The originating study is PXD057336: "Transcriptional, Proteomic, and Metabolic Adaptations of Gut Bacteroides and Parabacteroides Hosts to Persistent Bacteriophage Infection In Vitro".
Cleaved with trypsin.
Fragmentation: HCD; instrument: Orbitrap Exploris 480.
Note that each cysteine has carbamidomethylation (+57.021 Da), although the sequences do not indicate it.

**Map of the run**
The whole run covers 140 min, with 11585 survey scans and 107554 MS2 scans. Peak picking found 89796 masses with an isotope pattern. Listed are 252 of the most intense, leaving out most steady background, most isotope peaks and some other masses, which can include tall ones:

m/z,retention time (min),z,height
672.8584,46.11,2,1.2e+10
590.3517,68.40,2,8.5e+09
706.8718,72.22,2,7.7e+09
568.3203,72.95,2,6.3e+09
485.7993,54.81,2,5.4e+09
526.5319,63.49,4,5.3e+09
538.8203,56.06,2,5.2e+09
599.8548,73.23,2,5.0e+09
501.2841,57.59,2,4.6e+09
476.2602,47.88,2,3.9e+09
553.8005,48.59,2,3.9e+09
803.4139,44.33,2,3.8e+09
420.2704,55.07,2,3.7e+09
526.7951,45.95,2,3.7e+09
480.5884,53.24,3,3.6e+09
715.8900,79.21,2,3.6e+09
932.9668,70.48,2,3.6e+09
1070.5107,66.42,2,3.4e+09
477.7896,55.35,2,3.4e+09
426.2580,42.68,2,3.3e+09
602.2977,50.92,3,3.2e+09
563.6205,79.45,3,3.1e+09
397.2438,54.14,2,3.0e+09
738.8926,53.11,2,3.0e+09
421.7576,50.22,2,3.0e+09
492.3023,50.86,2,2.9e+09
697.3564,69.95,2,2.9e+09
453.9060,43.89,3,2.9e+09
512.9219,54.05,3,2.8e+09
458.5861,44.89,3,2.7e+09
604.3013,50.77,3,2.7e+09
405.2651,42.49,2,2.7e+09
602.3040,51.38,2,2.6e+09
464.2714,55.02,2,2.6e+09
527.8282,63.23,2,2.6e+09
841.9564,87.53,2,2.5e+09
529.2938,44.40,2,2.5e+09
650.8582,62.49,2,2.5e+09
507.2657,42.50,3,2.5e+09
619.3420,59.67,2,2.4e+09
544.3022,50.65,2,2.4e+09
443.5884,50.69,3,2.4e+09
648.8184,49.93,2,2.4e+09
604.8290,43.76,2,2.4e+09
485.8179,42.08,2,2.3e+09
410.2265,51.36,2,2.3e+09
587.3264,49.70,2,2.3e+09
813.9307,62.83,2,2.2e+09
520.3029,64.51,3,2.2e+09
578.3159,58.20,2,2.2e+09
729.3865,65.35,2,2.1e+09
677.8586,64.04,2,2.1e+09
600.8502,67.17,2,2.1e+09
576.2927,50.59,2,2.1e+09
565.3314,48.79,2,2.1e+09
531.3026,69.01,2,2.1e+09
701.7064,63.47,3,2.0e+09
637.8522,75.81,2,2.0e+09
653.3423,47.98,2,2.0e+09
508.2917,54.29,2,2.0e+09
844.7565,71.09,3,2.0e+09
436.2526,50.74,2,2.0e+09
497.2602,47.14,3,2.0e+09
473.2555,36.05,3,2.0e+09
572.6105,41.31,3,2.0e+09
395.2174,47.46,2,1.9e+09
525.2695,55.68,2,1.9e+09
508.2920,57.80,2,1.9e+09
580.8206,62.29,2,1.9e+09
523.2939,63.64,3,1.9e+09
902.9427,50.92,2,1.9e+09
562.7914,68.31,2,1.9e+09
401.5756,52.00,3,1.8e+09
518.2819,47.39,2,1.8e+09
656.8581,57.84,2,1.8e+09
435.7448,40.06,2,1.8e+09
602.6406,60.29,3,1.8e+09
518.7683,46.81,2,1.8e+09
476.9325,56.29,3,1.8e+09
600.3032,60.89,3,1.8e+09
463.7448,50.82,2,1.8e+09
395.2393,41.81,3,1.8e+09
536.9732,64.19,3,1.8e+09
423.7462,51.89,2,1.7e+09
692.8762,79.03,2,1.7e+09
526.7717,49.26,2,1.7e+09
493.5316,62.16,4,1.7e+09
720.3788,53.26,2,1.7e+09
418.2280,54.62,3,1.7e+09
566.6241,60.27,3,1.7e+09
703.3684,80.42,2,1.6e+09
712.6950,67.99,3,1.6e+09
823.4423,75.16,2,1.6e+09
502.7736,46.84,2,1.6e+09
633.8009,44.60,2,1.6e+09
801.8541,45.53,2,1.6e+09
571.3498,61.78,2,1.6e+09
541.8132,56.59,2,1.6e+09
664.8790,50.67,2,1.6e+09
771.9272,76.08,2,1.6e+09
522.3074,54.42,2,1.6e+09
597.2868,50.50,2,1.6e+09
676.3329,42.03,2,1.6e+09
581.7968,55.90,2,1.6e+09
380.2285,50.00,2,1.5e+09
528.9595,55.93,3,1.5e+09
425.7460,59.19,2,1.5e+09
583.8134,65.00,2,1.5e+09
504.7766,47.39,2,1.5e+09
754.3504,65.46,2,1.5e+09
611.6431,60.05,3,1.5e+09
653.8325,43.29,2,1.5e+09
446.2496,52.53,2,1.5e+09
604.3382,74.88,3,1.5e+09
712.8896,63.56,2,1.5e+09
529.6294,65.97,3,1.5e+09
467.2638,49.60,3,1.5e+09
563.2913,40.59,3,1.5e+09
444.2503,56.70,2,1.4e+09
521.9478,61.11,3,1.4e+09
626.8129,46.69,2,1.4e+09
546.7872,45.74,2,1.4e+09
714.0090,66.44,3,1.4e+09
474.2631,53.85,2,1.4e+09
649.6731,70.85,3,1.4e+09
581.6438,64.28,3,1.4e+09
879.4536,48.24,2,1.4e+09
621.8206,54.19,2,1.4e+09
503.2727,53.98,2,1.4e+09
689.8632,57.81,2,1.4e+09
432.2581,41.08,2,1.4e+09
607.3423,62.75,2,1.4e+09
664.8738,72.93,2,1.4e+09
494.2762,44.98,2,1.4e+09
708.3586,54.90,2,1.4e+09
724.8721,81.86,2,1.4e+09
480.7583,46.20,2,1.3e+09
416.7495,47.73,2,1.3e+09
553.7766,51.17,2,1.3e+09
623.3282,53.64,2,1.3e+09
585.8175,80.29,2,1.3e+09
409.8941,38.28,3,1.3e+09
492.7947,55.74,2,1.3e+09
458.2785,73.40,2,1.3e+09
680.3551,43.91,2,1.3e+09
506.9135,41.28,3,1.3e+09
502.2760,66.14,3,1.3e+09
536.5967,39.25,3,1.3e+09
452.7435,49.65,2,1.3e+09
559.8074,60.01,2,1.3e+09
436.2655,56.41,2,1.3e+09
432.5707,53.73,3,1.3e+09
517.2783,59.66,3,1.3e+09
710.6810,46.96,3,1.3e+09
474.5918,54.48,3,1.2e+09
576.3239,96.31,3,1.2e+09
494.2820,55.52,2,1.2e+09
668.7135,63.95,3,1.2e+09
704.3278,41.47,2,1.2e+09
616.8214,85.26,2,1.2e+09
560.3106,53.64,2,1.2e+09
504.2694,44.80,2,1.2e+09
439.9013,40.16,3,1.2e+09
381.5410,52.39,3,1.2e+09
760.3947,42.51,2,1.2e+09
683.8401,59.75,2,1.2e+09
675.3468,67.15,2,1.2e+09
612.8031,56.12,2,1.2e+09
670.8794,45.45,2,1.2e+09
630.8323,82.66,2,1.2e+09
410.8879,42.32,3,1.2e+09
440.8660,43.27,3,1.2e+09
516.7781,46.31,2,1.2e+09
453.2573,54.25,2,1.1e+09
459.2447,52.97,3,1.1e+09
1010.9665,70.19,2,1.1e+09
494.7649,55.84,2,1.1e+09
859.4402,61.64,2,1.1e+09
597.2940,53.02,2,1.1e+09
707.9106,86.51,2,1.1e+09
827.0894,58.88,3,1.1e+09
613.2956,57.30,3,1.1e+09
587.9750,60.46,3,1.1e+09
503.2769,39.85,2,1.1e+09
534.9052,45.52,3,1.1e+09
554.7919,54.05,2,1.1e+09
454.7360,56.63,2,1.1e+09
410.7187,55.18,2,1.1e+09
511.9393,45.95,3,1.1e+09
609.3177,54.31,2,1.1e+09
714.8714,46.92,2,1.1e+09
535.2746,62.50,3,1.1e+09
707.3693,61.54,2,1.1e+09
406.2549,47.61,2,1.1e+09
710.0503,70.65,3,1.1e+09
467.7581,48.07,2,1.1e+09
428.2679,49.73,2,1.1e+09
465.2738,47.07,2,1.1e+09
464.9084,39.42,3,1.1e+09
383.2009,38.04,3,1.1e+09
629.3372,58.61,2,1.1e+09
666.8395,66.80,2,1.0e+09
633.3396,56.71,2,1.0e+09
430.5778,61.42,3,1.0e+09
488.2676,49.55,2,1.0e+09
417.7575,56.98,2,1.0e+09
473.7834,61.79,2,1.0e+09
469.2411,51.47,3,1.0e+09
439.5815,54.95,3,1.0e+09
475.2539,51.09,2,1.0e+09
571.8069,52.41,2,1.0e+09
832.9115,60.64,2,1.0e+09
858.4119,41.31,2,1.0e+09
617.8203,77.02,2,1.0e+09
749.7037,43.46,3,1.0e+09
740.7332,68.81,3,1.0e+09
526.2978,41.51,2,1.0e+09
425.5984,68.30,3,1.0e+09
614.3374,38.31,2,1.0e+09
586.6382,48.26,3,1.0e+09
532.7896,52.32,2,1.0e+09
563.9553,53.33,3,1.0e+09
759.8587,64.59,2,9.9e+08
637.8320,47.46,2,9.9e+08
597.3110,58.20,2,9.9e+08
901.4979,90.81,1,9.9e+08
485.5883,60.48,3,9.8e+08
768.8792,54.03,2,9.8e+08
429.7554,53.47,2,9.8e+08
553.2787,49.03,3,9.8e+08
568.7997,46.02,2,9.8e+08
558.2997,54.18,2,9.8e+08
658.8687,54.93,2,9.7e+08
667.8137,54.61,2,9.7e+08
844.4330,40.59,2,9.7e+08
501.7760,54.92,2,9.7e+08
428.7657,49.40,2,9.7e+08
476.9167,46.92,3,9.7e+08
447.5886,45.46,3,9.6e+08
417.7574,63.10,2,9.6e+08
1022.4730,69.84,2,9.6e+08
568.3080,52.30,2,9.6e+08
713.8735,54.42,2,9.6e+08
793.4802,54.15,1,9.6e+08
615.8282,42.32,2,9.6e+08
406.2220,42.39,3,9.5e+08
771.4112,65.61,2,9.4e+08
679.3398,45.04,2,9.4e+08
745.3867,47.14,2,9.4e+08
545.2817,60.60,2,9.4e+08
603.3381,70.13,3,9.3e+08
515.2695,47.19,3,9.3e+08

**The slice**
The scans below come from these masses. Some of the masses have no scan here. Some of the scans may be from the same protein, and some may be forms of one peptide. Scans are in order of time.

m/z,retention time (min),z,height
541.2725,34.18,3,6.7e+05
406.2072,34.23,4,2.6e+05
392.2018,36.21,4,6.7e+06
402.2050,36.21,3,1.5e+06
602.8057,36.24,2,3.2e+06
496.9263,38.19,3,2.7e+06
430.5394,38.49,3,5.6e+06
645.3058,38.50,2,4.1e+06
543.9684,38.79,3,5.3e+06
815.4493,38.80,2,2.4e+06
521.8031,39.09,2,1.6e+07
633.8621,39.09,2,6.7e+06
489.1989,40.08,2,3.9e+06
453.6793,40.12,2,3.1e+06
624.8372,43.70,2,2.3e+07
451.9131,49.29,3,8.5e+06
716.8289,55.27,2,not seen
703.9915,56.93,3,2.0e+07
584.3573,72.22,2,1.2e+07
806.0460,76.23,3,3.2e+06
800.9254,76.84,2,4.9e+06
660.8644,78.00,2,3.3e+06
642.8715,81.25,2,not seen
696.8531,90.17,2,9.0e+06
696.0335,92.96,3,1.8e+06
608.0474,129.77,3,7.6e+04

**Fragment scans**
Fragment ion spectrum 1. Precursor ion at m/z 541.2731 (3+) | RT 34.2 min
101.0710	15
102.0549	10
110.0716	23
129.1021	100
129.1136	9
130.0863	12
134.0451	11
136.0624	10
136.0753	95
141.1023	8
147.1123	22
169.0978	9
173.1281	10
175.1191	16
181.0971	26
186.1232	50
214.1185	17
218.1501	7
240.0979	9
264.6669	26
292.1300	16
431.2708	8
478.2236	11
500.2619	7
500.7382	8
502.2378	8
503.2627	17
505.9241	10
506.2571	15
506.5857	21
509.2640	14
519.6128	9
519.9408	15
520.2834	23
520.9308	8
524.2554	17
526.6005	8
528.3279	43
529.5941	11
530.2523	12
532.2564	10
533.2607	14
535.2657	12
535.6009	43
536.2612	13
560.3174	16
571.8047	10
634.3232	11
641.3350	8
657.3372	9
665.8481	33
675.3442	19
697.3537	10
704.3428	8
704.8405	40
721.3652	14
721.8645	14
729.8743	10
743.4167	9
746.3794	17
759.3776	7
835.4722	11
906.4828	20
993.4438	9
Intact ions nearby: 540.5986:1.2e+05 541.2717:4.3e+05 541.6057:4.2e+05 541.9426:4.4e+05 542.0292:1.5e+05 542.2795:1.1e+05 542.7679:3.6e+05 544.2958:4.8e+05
Match: YQSTHVYNTPAGKR
Conf.: firm
Could also be: nothing close
Source protein: DNA-binding transcriptional regulator AraC (BILFYP9_05038, A0A6N2XIR8, Bacteroides intestinalis)
Ion assignments: 175.1191 y(1), 431.2708 y(4), 528.3279 y(5), 264.6669 y(5)++, 743.4167 y(7), 906.4828 y(8), 571.8047 y(10)++, 665.8481 y(12)++, 729.8743 y(13)++, 292.1300 b(2), 993.4438 b(8), 657.3372 y(12)-NH3++, 721.3652 y(13)-NH3++, 535.2657 prec-H2O+++, 535.6009 prec-NH3+++, 101.0710 imm. Q, 110.0716 imm. H, 129.1136 imm. R, 136.0753 imm. Y, 721.8645 y(13)-NH3++ M+1

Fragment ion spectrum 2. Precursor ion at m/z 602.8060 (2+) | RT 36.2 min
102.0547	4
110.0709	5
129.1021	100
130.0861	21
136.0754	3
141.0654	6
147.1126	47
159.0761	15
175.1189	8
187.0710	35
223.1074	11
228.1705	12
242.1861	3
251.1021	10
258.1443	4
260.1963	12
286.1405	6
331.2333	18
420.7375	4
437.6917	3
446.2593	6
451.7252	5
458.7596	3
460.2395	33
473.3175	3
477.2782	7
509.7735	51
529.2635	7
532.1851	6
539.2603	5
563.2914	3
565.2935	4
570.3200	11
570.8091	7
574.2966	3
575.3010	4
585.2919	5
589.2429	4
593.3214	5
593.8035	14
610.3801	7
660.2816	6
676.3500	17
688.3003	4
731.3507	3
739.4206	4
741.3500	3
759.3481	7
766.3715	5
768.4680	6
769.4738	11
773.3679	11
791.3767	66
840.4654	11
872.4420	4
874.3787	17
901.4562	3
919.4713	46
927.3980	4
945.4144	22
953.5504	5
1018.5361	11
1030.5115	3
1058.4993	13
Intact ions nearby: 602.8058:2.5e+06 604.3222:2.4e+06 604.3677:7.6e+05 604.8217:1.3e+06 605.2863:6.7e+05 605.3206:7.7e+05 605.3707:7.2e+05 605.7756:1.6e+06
Match: GEVKDTEDALK
Conf.: firm
Could also be: nothing close
Source protein: RNA-binding transcriptional accessory protein (DWX27_06815, A0A412PC47, Bacteroides intestinalis)
Ion assignments: 147.1126 y(1), 260.1963 y(2), 331.2333 y(3), 446.2593 y(4), 575.3010 y(5), 676.3500 y(6), 791.3767 y(7), 919.4713 y(8), 460.2395 y(8)++, 1018.5361 y(9), 509.7735 y(9)++, 574.2966 y(10)++, 187.0710 b(2), 286.1405 b(3), 529.2635 b(5), 759.3481 b(7), 874.3787 b(8), 437.6917 b(8)++, 945.4144 b(9), 1058.4993 b(10), 129.1021 y(1)-H2O, 130.0861 y(1)-NH3, 242.1861 y(2)-H2O, 773.3679 y(7)-H2O, 901.4562 y(8)-H2O, 451.7252 y(8)-NH3++, 565.2935 y(10)-H2O++, 927.3980 b(9)-H2O, 159.0761 a(2), 258.1443 a(3), 731.3507 a(7), 593.8035 prec-H2O++, 228.1705 internal VK, 102.0547 imm. E

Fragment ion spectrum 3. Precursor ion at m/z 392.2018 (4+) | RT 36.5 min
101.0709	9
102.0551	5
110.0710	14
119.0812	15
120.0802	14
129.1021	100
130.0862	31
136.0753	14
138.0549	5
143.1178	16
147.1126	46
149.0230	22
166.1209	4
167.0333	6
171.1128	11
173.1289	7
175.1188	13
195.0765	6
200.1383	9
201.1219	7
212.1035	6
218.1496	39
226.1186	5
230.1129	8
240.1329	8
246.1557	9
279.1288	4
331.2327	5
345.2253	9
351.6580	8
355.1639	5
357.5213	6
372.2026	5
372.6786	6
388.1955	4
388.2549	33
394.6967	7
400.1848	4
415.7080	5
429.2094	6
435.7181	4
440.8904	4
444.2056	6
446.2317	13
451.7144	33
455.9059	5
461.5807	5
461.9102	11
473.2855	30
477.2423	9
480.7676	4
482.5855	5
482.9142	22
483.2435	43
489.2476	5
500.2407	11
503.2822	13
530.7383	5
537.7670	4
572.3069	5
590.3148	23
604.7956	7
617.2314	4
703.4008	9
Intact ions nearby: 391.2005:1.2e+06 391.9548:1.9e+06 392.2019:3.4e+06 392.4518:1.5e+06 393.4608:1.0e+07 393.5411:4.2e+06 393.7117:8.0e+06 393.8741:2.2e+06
Match: none found

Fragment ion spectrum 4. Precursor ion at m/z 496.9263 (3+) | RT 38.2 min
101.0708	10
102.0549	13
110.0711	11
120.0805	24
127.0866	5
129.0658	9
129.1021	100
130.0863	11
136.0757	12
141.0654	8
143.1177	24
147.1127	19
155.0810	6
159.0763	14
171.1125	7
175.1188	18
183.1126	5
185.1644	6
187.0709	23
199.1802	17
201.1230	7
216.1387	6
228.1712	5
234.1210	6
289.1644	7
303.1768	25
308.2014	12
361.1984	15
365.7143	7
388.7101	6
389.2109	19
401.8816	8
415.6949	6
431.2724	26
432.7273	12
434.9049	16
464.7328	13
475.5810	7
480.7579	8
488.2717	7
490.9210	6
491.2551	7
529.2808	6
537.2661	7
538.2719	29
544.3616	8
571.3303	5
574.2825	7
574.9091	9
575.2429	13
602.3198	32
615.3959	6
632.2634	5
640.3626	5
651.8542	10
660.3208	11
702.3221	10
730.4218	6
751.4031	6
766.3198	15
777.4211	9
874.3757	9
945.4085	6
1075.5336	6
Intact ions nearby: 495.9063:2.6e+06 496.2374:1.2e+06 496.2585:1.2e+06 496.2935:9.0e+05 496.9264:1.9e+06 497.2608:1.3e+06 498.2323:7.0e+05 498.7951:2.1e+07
Compared with scan 2, the neutral mass is about 284.16 Da heavier. Shared peaks include scan 2's b(2), b(8) and b(9). Shifted by that mass: scan 2's y(1) to 431.2724 (y(4) here), y(2) to 544.3616 (y(5) here), y(3) to 615.3959 (y(6) here), y(4) to 730.4218 (y(7) here), y(7) to 1075.5336 (y(10) here).
Match: GEVKDTEDALKGAR
Conf.: firm
Could also be: nothing close
Source protein: RNA-binding transcriptional accessory protein (DWX27_06815, A0A412PC47, Bacteroides intestinalis)
Ion assignments: 175.1188 y(1), 303.1768 y(3), 431.2724 y(4), 216.1387 y(4)++, 544.3616 y(5), 615.3959 y(6), 308.2014 y(6)++, 730.4218 y(7), 365.7143 y(7)++, 480.7579 y(9)++, 1075.5336 y(10), 538.2719 y(10)++, 602.3198 y(11)++, 401.8816 y(11)+++, 651.8542 y(12)++, 434.9049 y(12)+++, 187.0709 b(2), 874.3757 b(8), 945.4085 b(9), 159.0763 a(2), 490.9210 prec-H2O+++, 491.2551 prec-NH3+++, 102.0549 imm. E

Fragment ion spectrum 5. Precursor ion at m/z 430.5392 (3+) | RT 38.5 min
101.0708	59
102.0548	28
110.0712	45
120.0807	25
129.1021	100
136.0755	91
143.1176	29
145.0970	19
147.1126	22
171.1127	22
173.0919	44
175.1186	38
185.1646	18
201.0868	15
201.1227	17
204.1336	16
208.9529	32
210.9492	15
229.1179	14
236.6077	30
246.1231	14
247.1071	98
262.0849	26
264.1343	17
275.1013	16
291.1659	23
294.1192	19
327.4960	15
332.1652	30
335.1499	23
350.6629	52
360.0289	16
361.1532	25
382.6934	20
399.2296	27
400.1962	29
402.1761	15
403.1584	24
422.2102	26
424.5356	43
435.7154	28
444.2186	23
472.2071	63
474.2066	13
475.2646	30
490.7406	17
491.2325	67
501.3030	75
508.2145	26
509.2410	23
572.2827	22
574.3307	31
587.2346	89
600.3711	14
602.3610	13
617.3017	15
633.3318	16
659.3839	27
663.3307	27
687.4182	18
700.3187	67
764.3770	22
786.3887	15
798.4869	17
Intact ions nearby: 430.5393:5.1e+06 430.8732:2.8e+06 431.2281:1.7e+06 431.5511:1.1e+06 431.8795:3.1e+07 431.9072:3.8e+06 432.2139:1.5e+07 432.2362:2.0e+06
Match: QYQAVIDHCR
Conf.: firm
Could also be: nothing close
Source protein: DNA-binding transcriptional regulator AraC (BILFYP9_05038, A0A6N2XIR8, Bacteroides intestinalis)
Ion assignments: 175.1186 y(1), 335.1499 y(2), 472.2071 y(3), 236.6077 y(3)++, 587.2346 y(4), 294.1192 y(4)++, 700.3187 y(5), 350.6629 y(5)++, 400.1962 y(6)++, 435.7154 y(7)++, 490.7406 y(8)-H2O++, 275.1013 b(2)-NH3, 402.1761 b(3)-H2O, 403.1584 b(3)-NH3, 572.2827 b(5)-H2O, 101.0708 a(1), 264.1343 a(2), 424.5356 prec-H2O+++, 143.1176 internal AV-CO, 171.1127 internal AV, 201.1227 internal ID-CO, 229.1179 internal ID, 110.0712 imm. H, 136.0755 imm. Y

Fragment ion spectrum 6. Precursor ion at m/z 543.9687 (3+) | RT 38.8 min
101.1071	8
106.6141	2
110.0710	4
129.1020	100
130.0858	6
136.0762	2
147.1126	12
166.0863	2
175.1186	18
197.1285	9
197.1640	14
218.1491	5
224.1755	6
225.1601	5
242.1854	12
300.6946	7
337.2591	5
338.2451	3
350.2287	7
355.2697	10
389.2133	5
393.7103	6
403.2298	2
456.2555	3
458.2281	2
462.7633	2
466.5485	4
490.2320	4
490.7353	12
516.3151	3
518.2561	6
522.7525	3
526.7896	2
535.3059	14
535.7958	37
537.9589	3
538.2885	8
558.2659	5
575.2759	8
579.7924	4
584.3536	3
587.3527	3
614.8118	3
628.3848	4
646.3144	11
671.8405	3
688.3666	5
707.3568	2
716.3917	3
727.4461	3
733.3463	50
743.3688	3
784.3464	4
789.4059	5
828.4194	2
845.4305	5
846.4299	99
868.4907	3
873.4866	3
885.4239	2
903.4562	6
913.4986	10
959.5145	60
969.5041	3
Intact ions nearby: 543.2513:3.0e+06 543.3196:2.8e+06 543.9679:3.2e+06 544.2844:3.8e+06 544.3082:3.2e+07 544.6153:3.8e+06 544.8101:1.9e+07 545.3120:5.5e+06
Match: RKETIVNTINEQGK
Conf.: good
Could also be: nothing close
Source protein: RNA-binding transcriptional accessory protein (DWX27_06815, A0A412PC47, Bacteroides intestinalis)
Ion assignments: 147.1126 y(1), 575.2759 y(5), 688.3666 y(6), 789.4059 y(7), 903.4562 y(8), 628.3848 b(5), 727.4461 b(6), 129.1020 y(1)-H2O, 130.0858 y(1)-NH3, 462.7633 b(8)-H2O++, 537.9589 prec-H2O+++, 538.2885 prec-NH3+++, 101.1071 imm. K
Probable second peptide in the scan: KLLSQEVDR [z=2] - 175.1186 y(1), 242.1854 b(2), 355.2697 b(3), 389.2133 y(3), 518.2561 y(4), 646.3144 y(5), 733.3463 y(6), 846.4299 y(7), 913.4986 b(8), 959.5145 y(8)

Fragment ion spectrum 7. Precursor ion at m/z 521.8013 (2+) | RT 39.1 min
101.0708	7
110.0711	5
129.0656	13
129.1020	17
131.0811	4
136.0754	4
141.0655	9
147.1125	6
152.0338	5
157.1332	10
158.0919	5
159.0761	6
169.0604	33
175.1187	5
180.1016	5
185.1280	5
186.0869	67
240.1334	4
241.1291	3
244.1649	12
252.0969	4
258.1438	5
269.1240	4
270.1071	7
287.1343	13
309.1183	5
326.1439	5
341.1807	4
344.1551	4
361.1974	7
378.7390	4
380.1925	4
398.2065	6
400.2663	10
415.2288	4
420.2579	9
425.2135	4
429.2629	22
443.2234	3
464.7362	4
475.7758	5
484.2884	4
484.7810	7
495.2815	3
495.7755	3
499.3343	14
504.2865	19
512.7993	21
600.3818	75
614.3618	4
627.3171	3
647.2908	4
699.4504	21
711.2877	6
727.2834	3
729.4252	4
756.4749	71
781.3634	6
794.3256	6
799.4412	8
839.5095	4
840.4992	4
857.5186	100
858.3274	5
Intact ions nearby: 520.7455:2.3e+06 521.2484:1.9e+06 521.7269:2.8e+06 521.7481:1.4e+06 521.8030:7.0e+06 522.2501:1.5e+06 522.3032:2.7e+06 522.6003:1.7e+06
Match: GQTGVTVRPK
Conf.: firm
Could also be: nothing close
Source protein: Acryloyl-CoA reductase electron transfer subunit beta (acrA, A0A6N2VKM1, Bacteroides intestinalis)
Ion assignments: 147.1125 y(1), 244.1649 y(2), 400.2663 y(3), 499.3343 y(4), 600.3818 y(5), 699.4504 y(6), 756.4749 y(7), 378.7390 y(7)++, 857.5186 y(8), 429.2629 y(8)++, 186.0869 b(2), 287.1343 b(3), 344.1551 b(4), 443.2234 b(5), 799.4412 b(8), 129.1020 y(1)-H2O, 839.5095 y(8)-H2O, 840.4992 y(8)-NH3, 420.2579 y(8)-H2O++, 484.2884 y(9)-H2O++, 484.7810 y(9)-NH3++, 169.0604 b(2)-NH3, 269.1240 b(3)-H2O, 270.1071 b(3)-NH3, 326.1439 b(4)-H2O, 425.2135 b(5)-H2O, 158.0919 a(2), 415.2288 a(5), 512.7993 prec-H2O++, 131.0811 internal TG-CO, 141.0655 internal TG-H2O, 159.0761 internal TG, 240.1334 internal TGV-H2O, 258.1438 internal TGV, 101.0708 imm. Q

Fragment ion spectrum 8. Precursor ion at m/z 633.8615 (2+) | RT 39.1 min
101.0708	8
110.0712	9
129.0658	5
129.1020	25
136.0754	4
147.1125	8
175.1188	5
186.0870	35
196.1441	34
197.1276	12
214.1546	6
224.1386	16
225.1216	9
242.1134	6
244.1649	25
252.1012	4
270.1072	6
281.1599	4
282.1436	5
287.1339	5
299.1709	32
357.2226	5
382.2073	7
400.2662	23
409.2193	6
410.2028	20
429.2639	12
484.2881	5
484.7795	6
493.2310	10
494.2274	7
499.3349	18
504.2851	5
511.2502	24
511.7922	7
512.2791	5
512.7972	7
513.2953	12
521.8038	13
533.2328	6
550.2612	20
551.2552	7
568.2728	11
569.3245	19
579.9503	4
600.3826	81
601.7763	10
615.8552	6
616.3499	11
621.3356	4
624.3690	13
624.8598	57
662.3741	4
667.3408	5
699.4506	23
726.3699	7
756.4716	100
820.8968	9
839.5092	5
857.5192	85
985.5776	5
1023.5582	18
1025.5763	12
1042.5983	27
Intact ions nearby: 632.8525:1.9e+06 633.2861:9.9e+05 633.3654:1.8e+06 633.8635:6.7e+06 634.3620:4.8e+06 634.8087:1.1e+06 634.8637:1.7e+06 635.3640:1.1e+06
Relative to scan 7, the neutral mass is about 224.12 Da heavier. The two peak together, so the shorter may have broken off the longer in the ion source. The peaks in common include scan 7's y(2), y(3), y(4), y(5), y(6), y(7), y(8) and y(8)++. Moved by the same mass: that scan's b(2) to 410.2028 (b(4) here), b(3) to 511.2502 (b(5) here), b(4) to 568.2728 (b(6) here), b(5) to 667.3408 (b(7) here), b(8) to 1023.5582 (b(10) here).
Match: [-17.0265]-QIGQTGVTVRPK
Conf.: firm
Could also be: nothing close
Source protein: Acryloyl-CoA reductase electron transfer subunit beta (acrA, A0A6N2VKM1, Bacteroides intestinalis)
Ion assignments: 147.1125 y(1), 244.1649 y(2), 400.2662 y(3), 499.3349 y(4), 600.3826 y(5), 699.4506 y(6), 756.4716 y(7), 857.5192 y(8), 429.2639 y(8)++, 985.5776 y(9), 1042.5983 y(10), 521.8038 y(10)++, 225.1216 b(2), 282.1436 b(3), 410.2028 b(4), 511.2502 b(5), 568.2728 b(6), 667.3408 b(7), 1023.5582 b(10), 512.2791 b(10)++, 129.1020 y(1)-H2O, 839.5092 y(8)-H2O, 484.2881 y(9)-H2O++, 484.7795 y(9)-NH3++, 1025.5763 y(10)-NH3, 512.7972 y(10)-H2O++, 513.2953 y(10)-NH3++, 494.2274 b(5)-NH3, 550.2612 b(6)-H2O, 197.1276 a(2), 382.2073 a(4), 624.8598 prec-H2O++, 186.0870 internal GQ, 287.1339 internal GQT, 299.1709 internal IGQ, 357.2226 internal TVR, 101.0708 imm. Q

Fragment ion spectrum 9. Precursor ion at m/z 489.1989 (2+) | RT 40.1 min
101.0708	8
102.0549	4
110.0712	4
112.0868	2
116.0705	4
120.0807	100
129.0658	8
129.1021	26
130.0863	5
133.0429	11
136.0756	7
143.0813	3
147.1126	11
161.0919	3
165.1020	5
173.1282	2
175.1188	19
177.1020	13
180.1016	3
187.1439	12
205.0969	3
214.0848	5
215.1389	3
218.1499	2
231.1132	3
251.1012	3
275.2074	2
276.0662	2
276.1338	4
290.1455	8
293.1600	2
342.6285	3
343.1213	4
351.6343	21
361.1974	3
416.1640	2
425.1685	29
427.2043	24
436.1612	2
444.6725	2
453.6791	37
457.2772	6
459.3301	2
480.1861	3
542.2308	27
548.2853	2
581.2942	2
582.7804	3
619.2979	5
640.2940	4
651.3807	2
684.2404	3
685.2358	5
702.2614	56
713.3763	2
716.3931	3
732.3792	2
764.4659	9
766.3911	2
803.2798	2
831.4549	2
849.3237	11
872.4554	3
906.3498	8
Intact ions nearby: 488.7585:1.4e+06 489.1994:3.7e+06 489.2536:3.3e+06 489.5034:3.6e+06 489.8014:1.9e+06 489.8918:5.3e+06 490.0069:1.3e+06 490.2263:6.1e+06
Match: AGFCDHDR
Conf.: firm
Could also be: nothing close
Source protein: Acryloyl-CoA reductase electron transfer subunit beta (acrA, A0A6N2VKM1, Bacteroides intestinalis)
Ion assignments: 175.1188 y(1), 290.1455 y(2), 427.2043 y(3), 542.2308 y(4), 702.2614 y(5), 351.6343 y(5)++, 849.3237 y(6), 425.1685 y(6)++, 906.3498 y(7), 453.6791 y(7)++, 129.0658 b(2), 276.1338 b(3), 436.1612 b(4), 803.2798 b(7), 685.2358 y(5)-NH3, 342.6285 y(5)-H2O++, 343.1213 y(5)-NH3++, 416.1640 y(6)-H2O++, 444.6725 y(7)-H2O++, 101.0708 a(2), 177.1020 internal GF-CO, 205.0969 internal GF, 276.0662 internal CD, 110.0712 imm. H, 112.0868 imm. R-NH3, 120.0807 imm. F, 133.0429 imm. C(cam)

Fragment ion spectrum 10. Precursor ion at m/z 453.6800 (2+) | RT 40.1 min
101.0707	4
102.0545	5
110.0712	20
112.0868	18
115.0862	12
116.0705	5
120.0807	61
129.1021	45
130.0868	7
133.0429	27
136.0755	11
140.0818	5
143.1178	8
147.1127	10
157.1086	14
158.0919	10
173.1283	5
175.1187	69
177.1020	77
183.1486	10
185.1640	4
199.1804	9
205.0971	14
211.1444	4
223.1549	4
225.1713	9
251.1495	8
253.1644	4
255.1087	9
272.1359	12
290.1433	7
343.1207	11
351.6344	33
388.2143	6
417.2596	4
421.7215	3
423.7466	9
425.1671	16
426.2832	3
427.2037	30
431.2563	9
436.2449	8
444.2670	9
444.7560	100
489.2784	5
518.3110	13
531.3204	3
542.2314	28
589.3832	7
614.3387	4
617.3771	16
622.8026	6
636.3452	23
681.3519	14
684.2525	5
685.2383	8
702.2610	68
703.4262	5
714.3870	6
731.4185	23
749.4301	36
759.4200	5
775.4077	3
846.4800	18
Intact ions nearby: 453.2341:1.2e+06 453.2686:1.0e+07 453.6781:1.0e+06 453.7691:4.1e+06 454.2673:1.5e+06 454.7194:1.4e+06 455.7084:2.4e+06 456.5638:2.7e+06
Compared with scan 9, this peptide measures about 71.04 Da lighter. Shared peaks include scan 9's y(1), y(2), y(3), y(4), y(5), y(5)++ and y(6)++. Moved by the same mass: that scan's b(3) to 205.0971 (b(2) here).
Match: GFCDHDR
Conf.: firm
Could also be: nothing close
Source protein: Acryloyl-CoA reductase electron transfer subunit beta (acrA, A0A6N2VKM1, Bacteroides intestinalis)
Ion assignments: 175.1187 y(1), 290.1433 y(2), 427.2037 y(3), 542.2314 y(4), 702.2610 y(5), 351.6344 y(5)++, 425.1671 y(6)++, 205.0971 b(2), 157.1086 y(1)-H2O, 158.0919 y(1)-NH3, 272.1359 y(2)-H2O, 684.2525 y(5)-H2O, 685.2383 y(5)-NH3, 343.1207 y(5)-NH3++, 177.1020 a(2), 110.0712 imm. H, 112.0868 imm. R-NH3, 120.0807 imm. F, 133.0429 imm. C(cam)

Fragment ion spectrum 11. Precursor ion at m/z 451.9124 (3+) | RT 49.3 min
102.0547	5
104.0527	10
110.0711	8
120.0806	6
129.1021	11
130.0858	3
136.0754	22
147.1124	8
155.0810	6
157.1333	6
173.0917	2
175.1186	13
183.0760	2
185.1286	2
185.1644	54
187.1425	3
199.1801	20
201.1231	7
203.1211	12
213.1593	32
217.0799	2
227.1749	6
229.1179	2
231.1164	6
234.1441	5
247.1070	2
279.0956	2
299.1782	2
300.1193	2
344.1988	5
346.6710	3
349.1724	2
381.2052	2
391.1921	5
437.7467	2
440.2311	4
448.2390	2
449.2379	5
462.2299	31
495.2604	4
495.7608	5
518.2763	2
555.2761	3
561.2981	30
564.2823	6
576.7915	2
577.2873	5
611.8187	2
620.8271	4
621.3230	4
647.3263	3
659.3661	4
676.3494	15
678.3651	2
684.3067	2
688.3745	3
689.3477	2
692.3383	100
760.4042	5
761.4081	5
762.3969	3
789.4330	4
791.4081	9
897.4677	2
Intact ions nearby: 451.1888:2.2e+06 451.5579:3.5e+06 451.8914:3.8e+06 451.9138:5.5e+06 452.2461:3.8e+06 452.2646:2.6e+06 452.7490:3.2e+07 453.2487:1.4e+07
Match: LLTEHTSLFHR
Conf.: firm
Could also be: nothing close
Source protein: Malonyl-[acyl-carrier protein] O-methyltransferase (bioC, A0A414L4K3, Bacteroides intestinalis)
Ion assignments: 175.1186 y(1), 659.3661 y(5), 760.4042 y(6), 897.4677 y(7), 449.2379 y(7)++, 564.2823 y(9)++, 620.8271 y(10)++, 227.1749 b(2), 440.2311 y(7)-H2O++, 555.2761 y(9)-H2O++, 611.8187 y(10)-H2O++, 199.1801 a(2), 102.0547 imm. E, 110.0711 imm. H, 120.0806 imm. F, 621.3230 y(10)++ M+1

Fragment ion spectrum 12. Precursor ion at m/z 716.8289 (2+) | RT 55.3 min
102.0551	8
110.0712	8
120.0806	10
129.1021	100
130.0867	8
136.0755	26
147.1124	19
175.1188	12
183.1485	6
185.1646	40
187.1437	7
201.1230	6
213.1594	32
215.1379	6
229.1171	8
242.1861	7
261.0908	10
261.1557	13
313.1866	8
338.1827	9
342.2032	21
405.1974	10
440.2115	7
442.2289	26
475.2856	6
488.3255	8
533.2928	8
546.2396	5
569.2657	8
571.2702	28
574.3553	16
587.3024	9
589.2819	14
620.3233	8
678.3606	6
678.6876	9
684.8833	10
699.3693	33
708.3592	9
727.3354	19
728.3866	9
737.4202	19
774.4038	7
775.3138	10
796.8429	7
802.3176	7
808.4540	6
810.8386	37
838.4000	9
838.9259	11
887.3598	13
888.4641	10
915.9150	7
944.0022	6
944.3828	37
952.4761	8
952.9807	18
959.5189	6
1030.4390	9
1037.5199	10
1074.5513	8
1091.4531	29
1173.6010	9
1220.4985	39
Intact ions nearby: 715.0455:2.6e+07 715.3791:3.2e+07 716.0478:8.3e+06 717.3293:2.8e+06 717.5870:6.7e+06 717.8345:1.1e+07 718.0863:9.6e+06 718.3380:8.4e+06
Match: IVEFGCGTGSYSR
Conf.: firm
Could also be: nothing close
Source protein: Malonyl-[acyl-carrier protein] O-methyltransferase (bioC, A0A414L4K3, Bacteroides intestinalis)
Ion assignments: 175.1188 y(1), 569.2657 y(5), 727.3354 y(7), 887.3598 y(8), 944.3828 y(9), 1091.4531 y(10), 1220.4985 y(11), 213.1594 b(2), 342.2032 b(3), 185.1646 a(2), 102.0551 imm. E, 120.0806 imm. F, 136.0755 imm. Y
Probable second peptide in the scan: KADGSSYEANCATHGAPLGGDAYVNTIK [z=4] - 147.1124 y(1), 475.2856 y(4), 574.3553 y(5), 737.4202 y(6), 808.4540 y(7), 1037.5199 y(10)

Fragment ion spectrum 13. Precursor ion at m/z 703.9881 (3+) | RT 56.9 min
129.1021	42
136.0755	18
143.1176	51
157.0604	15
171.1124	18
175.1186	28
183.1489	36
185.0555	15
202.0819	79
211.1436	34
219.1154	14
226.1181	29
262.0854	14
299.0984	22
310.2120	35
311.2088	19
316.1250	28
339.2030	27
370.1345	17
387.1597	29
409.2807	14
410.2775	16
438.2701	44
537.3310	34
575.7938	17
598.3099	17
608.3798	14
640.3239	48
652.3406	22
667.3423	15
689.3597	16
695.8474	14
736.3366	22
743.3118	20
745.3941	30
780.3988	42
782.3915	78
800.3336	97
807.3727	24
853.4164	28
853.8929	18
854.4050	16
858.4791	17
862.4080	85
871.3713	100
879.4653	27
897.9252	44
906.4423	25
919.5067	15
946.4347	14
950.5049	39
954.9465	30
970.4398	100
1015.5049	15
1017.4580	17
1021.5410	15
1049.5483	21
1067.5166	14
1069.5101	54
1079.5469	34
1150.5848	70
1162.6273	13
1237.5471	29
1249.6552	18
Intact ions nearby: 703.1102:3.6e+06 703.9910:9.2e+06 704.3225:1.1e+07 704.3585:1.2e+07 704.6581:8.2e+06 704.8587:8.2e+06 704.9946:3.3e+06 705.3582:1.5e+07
Match: SNNACGEQVAEAVQDAYKR
Conf.: firm
Could also be: nothing close
Source protein: RNA-binding transcriptional accessory protein (DWX27_06815, A0A412PC47, Bacteroides intestinalis)
Ion assignments: 175.1186 y(1), 652.3406 y(5), 780.3988 y(6), 879.4653 y(7), 950.5049 y(8), 1079.5469 y(9), 1150.5848 y(10), 575.7938 y(10)++, 1249.6552 y(11), 689.3597 y(12)++, 782.3915 y(14)++, 862.4080 y(15)++, 897.9252 y(16)++, 954.9465 y(17)++, 202.0819 b(2), 316.1250 b(3), 387.1597 b(4), 853.8929 y(15)-NH3++, 946.4347 y(17)-NH3++, 185.0555 b(2)-NH3, 299.0984 b(3)-NH3, 370.1345 b(4)-NH3, 143.1176 internal VA-CO, 171.1124 internal VA, 136.0755 imm. Y
Probable second peptide in the scan: GAPIVVAGGYGM[+15.9949]GSR [z=2] - 226.1181 b(3), 339.2030 b(4), 438.2701 b(5), 608.3798 b(7), 743.3118 y(7), 800.3336 y(8), 871.3713 y(9), 970.4398 y(10), 1069.5101 y(11)

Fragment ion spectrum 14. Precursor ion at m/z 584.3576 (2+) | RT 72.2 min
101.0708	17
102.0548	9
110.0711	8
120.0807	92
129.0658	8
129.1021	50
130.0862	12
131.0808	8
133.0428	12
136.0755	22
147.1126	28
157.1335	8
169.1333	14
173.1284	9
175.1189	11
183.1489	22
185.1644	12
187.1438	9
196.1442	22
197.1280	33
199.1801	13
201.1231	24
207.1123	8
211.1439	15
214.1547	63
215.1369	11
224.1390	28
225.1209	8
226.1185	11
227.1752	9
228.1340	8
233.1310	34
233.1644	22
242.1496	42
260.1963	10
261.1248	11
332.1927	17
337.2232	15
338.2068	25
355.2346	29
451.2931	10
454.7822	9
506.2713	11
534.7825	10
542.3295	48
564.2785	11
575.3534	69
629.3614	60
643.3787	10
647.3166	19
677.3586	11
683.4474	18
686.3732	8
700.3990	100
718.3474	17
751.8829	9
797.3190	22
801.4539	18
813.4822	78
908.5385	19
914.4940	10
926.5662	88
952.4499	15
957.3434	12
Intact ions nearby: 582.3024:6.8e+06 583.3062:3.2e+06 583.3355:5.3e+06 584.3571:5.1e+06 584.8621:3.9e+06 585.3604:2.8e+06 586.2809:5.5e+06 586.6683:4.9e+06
Match: QLLLASPLGQK
Conf.: firm
Could also be: nothing close
Source protein: RNA-binding transcriptional accessory protein (DWX27_06815, A0A412PC47, Bacteroides intestinalis)
Ion assignments: 147.1126 y(1), 332.1927 y(3), 542.3295 y(5), 629.3614 y(6), 700.3990 y(7), 813.4822 y(8), 926.5662 y(9), 242.1496 b(2), 355.2346 b(3), 129.1021 y(1)-H2O, 130.0862 y(1)-NH3, 454.7822 y(9)-H2O++, 224.1390 b(2)-H2O, 225.1209 b(2)-NH3, 337.2232 b(3)-H2O, 338.2068 b(3)-NH3, 451.2931 b(4)-NH3, 101.0708 a(1), 214.1547 a(2), 575.3534 prec-H2O++, 183.1489 internal PL-CO, 199.1801 internal LL-CO, 211.1439 internal PL, 227.1752 internal LL

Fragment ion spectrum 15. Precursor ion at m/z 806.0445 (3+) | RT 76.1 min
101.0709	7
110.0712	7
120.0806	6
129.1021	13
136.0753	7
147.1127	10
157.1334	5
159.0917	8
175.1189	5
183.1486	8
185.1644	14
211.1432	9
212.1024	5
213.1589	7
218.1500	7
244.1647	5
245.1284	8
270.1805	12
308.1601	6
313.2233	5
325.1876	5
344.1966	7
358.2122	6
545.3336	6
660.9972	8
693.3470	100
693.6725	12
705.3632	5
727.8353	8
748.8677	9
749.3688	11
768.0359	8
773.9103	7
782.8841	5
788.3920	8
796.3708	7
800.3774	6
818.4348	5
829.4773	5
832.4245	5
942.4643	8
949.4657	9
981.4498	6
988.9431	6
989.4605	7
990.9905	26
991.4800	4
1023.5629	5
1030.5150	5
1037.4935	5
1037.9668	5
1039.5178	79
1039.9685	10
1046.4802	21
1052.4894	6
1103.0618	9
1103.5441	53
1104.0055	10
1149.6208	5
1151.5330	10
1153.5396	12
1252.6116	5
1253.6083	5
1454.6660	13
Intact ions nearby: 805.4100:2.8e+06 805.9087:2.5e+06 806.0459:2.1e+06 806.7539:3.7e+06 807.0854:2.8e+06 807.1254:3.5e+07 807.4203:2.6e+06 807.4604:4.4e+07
Match: NPLDNTAVHPESYCIVEQMAK
Conf.: good
Could also be: nothing close
Source protein: RNA-binding transcriptional accessory protein (DWX27_06815, A0A412PC47, Bacteroides intestinalis)
Ion assignments: 147.1127 y(1), 218.1500 y(2), 705.3632 y(6), 818.4348 y(7), 1454.6660 y(12), 727.8353 y(12)++, 796.3708 y(13)++, 1046.4802 y(18)++, 1151.5330 y(20)++, 768.0359 y(20)+++, 212.1024 b(2), 325.1876 b(3), 129.1021 y(1)-H2O, 1037.9668 y(18)-NH3++, 308.1601 b(3)-NH3, 800.3774 prec-NH3+++, 101.0709 imm. Q, 110.0712 imm. H, 136.0753 imm. Y

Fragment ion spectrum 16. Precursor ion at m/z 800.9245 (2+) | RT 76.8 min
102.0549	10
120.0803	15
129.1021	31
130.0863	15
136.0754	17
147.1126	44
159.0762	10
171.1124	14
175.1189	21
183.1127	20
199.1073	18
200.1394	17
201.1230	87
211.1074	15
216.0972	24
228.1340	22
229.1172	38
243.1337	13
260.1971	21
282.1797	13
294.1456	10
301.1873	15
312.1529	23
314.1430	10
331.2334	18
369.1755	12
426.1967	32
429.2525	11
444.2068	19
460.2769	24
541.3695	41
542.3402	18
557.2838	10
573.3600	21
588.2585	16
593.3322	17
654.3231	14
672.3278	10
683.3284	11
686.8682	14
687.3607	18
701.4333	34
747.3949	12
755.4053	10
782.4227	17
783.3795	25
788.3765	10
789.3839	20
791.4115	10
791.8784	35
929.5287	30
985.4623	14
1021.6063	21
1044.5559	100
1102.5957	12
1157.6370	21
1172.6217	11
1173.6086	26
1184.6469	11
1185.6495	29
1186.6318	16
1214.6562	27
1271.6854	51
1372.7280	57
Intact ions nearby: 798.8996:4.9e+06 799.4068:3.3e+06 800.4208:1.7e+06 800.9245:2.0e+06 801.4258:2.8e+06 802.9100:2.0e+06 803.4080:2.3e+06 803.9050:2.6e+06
Match: EVTGGLDEVQIEAIK
Conf.: firm
Could also be: nothing close
Source protein: RNA-binding transcriptional accessory protein (DWX27_06815, A0A412PC47, Bacteroides intestinalis)
Ion assignments: 147.1126 y(1), 260.1971 y(2), 331.2334 y(3), 460.2769 y(4), 573.3600 y(5), 929.5287 y(8), 1044.5559 y(9), 1157.6370 y(10), 1214.6562 y(11), 1271.6854 y(12), 1372.7280 y(13), 686.8682 y(13)++, 229.1172 b(2), 444.2068 b(5), 557.2838 b(6), 672.3278 b(7), 129.1021 y(1)-H2O, 130.0863 y(1)-NH3, 211.1074 b(2)-H2O, 312.1529 b(3)-H2O, 369.1755 b(4)-H2O, 426.1967 b(5)-H2O, 102.0549 a(1), 201.1230 a(2), 159.0762 internal TG, 171.1124 internal GL, 200.1394 internal VQ-CO, 216.0972 internal TGG, 228.1340 internal VQ, 243.1337 internal IE

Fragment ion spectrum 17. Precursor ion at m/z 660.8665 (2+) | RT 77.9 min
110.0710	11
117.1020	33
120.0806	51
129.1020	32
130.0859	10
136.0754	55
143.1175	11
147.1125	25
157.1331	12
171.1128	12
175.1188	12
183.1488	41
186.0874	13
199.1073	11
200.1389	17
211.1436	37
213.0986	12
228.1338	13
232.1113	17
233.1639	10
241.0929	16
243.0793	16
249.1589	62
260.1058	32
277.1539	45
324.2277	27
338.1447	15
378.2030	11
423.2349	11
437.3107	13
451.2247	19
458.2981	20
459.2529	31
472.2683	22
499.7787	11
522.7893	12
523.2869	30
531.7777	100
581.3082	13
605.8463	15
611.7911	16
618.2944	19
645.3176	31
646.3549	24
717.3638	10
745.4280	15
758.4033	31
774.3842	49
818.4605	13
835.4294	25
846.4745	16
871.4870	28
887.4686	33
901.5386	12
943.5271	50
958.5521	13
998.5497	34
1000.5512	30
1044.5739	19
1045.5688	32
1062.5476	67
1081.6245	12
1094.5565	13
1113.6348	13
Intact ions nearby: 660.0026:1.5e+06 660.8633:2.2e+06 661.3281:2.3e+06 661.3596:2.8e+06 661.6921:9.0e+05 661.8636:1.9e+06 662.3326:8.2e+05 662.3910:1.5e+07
Match: YLTPTVGMPTLK
Conf.: firm
Could also be: nothing close
Source protein: RNA-binding transcriptional accessory protein (DWX27_06815, A0A412PC47, Bacteroides intestinalis)
Ion assignments: 147.1125 y(1), 458.2981 y(4), 646.3549 y(6), 745.4280 y(7), 846.4745 y(8), 943.5271 y(9), 472.2683 y(9)++, 1044.5739 y(10), 522.7893 y(10)++, 277.1539 b(2), 378.2030 b(3), 129.1020 y(1)-H2O, 130.0859 y(1)-NH3, 249.1589 a(2), 136.0754 imm. Y

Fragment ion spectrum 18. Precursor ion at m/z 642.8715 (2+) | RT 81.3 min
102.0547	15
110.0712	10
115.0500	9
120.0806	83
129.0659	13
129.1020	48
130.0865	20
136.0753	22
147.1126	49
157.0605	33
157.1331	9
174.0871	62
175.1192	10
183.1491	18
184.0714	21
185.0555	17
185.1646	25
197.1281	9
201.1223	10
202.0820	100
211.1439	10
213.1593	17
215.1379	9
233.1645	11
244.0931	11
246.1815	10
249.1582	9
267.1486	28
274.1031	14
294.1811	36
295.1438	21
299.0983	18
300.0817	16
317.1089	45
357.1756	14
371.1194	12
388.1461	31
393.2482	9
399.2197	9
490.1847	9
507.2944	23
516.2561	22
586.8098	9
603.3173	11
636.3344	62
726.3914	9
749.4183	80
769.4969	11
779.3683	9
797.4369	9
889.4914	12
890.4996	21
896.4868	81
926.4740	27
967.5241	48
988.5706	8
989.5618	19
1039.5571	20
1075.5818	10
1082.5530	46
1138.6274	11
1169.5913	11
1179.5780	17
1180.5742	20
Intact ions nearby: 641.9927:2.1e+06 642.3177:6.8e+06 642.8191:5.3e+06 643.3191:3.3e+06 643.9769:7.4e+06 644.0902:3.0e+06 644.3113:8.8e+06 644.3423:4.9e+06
Match: RLMDPLAELVK
Conf.: good
Could also be: nothing close
Source protein: RNA-binding transcriptional accessory protein (DWX27_06815, A0A412PC47, Bacteroides intestinalis)
Ion assignments: 147.1126 y(1), 246.1815 y(2), 516.2561 b(4), 726.3914 b(6), 797.4369 b(7), 399.2197 b(7)++, 926.4740 b(8), 1039.5571 b(9), 1138.6274 b(10), 129.1020 y(1)-H2O, 130.0865 y(1)-NH3, 102.0547 imm. E
Probable second peptide in the scan: NSDAFIENVFK [z=2] - 202.0820 b(2), 294.1811 y(2), 317.1089 b(3), 388.1461 b(4), 393.2482 y(3), 507.2944 y(4), 636.3344 y(5), 749.4183 y(6), 896.4868 y(7), 967.5241 y(8), 1082.5530 y(9)

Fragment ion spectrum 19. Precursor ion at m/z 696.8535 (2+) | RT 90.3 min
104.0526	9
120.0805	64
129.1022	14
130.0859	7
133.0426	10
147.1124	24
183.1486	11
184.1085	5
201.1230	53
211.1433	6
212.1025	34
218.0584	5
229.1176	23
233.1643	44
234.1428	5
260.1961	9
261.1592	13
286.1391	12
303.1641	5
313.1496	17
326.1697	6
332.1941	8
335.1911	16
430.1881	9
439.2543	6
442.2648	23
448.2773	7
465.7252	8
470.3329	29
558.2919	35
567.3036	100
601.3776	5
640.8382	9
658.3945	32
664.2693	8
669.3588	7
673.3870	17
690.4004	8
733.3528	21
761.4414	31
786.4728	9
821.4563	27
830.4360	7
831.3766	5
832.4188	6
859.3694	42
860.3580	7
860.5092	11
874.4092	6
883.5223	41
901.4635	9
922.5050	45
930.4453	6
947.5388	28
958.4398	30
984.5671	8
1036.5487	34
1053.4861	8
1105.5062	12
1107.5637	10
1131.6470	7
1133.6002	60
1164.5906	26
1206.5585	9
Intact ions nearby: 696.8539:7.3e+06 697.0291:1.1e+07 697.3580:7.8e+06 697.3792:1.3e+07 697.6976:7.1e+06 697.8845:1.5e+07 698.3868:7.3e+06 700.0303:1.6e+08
Match: DLGCSVAELITSK
Conf.: firm
Could also be: nothing close
Source protein: RNA-binding transcriptional accessory protein (DWX27_06815, A0A412PC47, Bacteroides intestinalis)
Ion assignments: 147.1124 y(1), 234.1428 y(2), 335.1911 y(3), 448.2773 y(4), 690.4004 y(6), 761.4414 y(7), 860.5092 y(8), 947.5388 y(9), 1107.5637 y(10), 1164.5906 y(11), 229.1176 b(2), 286.1391 b(3), 129.1022 y(1)-H2O, 130.0859 y(1)-NH3, 201.1230 a(2), 133.0426 imm. C(cam)
Probable second peptide in the scan: MNVRDNEVFTPIDLINAK [z=3] - 332.1941 y(3), 673.3870 y(6), 786.4728 y(7), 859.3694 b(7), 883.5223 y(8), 958.4398 b(8), 984.5671 y(9), 1105.5062 b(9), 1206.5585 b(10)

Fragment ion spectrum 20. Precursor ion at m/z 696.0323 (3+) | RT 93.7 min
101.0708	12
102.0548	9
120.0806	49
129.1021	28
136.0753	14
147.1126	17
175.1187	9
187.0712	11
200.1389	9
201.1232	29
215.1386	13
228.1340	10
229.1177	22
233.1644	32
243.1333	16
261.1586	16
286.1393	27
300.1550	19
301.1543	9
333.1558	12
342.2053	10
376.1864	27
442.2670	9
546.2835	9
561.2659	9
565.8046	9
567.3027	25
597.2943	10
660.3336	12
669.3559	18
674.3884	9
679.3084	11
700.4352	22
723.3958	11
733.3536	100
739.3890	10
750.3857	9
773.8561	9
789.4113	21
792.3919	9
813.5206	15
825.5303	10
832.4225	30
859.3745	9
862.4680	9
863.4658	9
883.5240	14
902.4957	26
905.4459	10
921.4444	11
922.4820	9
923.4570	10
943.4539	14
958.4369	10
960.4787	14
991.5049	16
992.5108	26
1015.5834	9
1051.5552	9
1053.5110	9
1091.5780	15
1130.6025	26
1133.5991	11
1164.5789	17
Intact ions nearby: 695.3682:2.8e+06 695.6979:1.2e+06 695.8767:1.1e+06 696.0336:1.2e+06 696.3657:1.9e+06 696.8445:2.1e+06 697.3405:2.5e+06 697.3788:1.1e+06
Match: unknown
Part of the spectrum fits: DLGFQVPDINM[+15.9949]K [z=2] - 147.1126 y(1), 229.1177 b(2), 286.1393 b(3), 561.2659 b(5), 660.3336 b(6), 733.3536 y(6), 832.4225 y(7), 960.4787 y(8), 1164.5789 y(10)

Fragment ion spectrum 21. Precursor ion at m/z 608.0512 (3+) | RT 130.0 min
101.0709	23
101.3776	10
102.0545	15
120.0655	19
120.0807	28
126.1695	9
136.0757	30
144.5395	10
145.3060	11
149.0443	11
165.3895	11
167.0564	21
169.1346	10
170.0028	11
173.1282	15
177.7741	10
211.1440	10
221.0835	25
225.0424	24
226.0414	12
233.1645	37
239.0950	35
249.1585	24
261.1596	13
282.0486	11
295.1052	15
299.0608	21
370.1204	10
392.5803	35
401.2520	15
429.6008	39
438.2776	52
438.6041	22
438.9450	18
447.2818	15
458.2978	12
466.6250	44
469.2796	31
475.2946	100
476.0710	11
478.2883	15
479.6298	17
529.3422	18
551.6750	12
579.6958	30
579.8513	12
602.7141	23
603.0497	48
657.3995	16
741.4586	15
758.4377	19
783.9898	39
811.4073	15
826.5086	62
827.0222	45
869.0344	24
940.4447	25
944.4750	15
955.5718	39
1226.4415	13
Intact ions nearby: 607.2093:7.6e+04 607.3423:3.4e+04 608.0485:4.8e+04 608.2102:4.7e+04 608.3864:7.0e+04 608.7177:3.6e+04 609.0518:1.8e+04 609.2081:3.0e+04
Match: unassigned

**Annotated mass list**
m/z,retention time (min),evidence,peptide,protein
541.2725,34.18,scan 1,YQSTHVYNTPAGKR,DNA-binding transcriptional regulator AraC (A0A6N2XIR8)
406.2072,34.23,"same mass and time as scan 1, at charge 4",YQSTHVYNTPAGKR,DNA-binding transcriptional regulator AraC (A0A6N2XIR8)
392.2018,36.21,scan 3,unknown,-
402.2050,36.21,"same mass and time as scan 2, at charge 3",GEVKDTEDALK,RNA-binding transcriptional accessory protein (A0A412PC47)
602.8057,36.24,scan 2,GEVKDTEDALK,RNA-binding transcriptional accessory protein (A0A412PC47)
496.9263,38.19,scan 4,GEVKDTEDALKGAR,RNA-binding transcriptional accessory protein (A0A412PC47)
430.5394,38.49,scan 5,QYQAVIDHCR,DNA-binding transcriptional regulator AraC (A0A6N2XIR8)
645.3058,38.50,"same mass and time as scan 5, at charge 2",QYQAVIDHCR,DNA-binding transcriptional regulator AraC (A0A6N2XIR8)
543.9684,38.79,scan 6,RKETIVNTINEQGK,RNA-binding transcriptional accessory protein (A0A412PC47)
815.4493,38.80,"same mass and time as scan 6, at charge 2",RKETIVNTINEQGK,RNA-binding transcriptional accessory protein (A0A412PC47)
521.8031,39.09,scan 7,GQTGVTVRPK,acrA
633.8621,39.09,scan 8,[-17.0265]-QIGQTGVTVRPK,acrA
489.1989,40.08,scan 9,AGFCDHDR,acrA
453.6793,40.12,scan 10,GFCDHDR,acrA
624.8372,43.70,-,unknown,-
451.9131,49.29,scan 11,LLTEHTSLFHR,bioC
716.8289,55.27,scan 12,IVEFGCGTGSYSR,bioC
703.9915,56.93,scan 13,SNNACGEQVAEAVQDAYKR,RNA-binding transcriptional accessory protein (A0A412PC47)
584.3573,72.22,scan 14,QLLLASPLGQK,RNA-binding transcriptional accessory protein (A0A412PC47)
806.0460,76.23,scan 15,NPLDNTAVHPESYCIVEQMAK,RNA-binding transcriptional accessory protein (A0A412PC47)
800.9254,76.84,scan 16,EVTGGLDEVQIEAIK,RNA-binding transcriptional accessory protein (A0A412PC47)
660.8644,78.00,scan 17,YLTPTVGMPTLK,RNA-binding transcriptional accessory protein (A0A412PC47)
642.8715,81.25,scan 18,RLMDPLAELVK,RNA-binding transcriptional accessory protein (A0A412PC47)
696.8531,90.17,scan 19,DLGCSVAELITSK,RNA-binding transcriptional accessory protein (A0A412PC47)
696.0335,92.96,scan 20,unknown,-
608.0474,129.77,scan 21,unknown,-

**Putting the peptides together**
- Scans 1 and 5: 2 peptides of DNA-binding transcriptional regulator AraC (BILFYP9_05038, A0A6N2XIR8, Bacteroides intestinalis). These scans cover residues 261-274 and 285-294 of its 578 residues.
- Scans 2, 4, 6, 13, 14, 15, 16, 17, 18 and 19: 10 peptides of RNA-binding transcriptional accessory protein (DWX27_06815, A0A412PC47, Bacteroides intestinalis). These scans cover residues 42-56, 68-81, 147-160, 254-272, 304-314, 435-445, 547-580 and 591-602 of its 708 residues.
- Scans 7, 8, 9 and 10: 4 peptides of Acryloyl-CoA reductase electron transfer subunit beta (acrA, A0A6N2VKM1, Bacteroides intestinalis). These scans cover residues 258-277 of its 339 residues.
- Scans 11 and 12: 2 peptides of Malonyl-[acyl-carrier protein] O-methyltransferase (bioC, A0A414L4K3, Bacteroides intestinalis). These scans cover residues 34-57 of its 251 residues.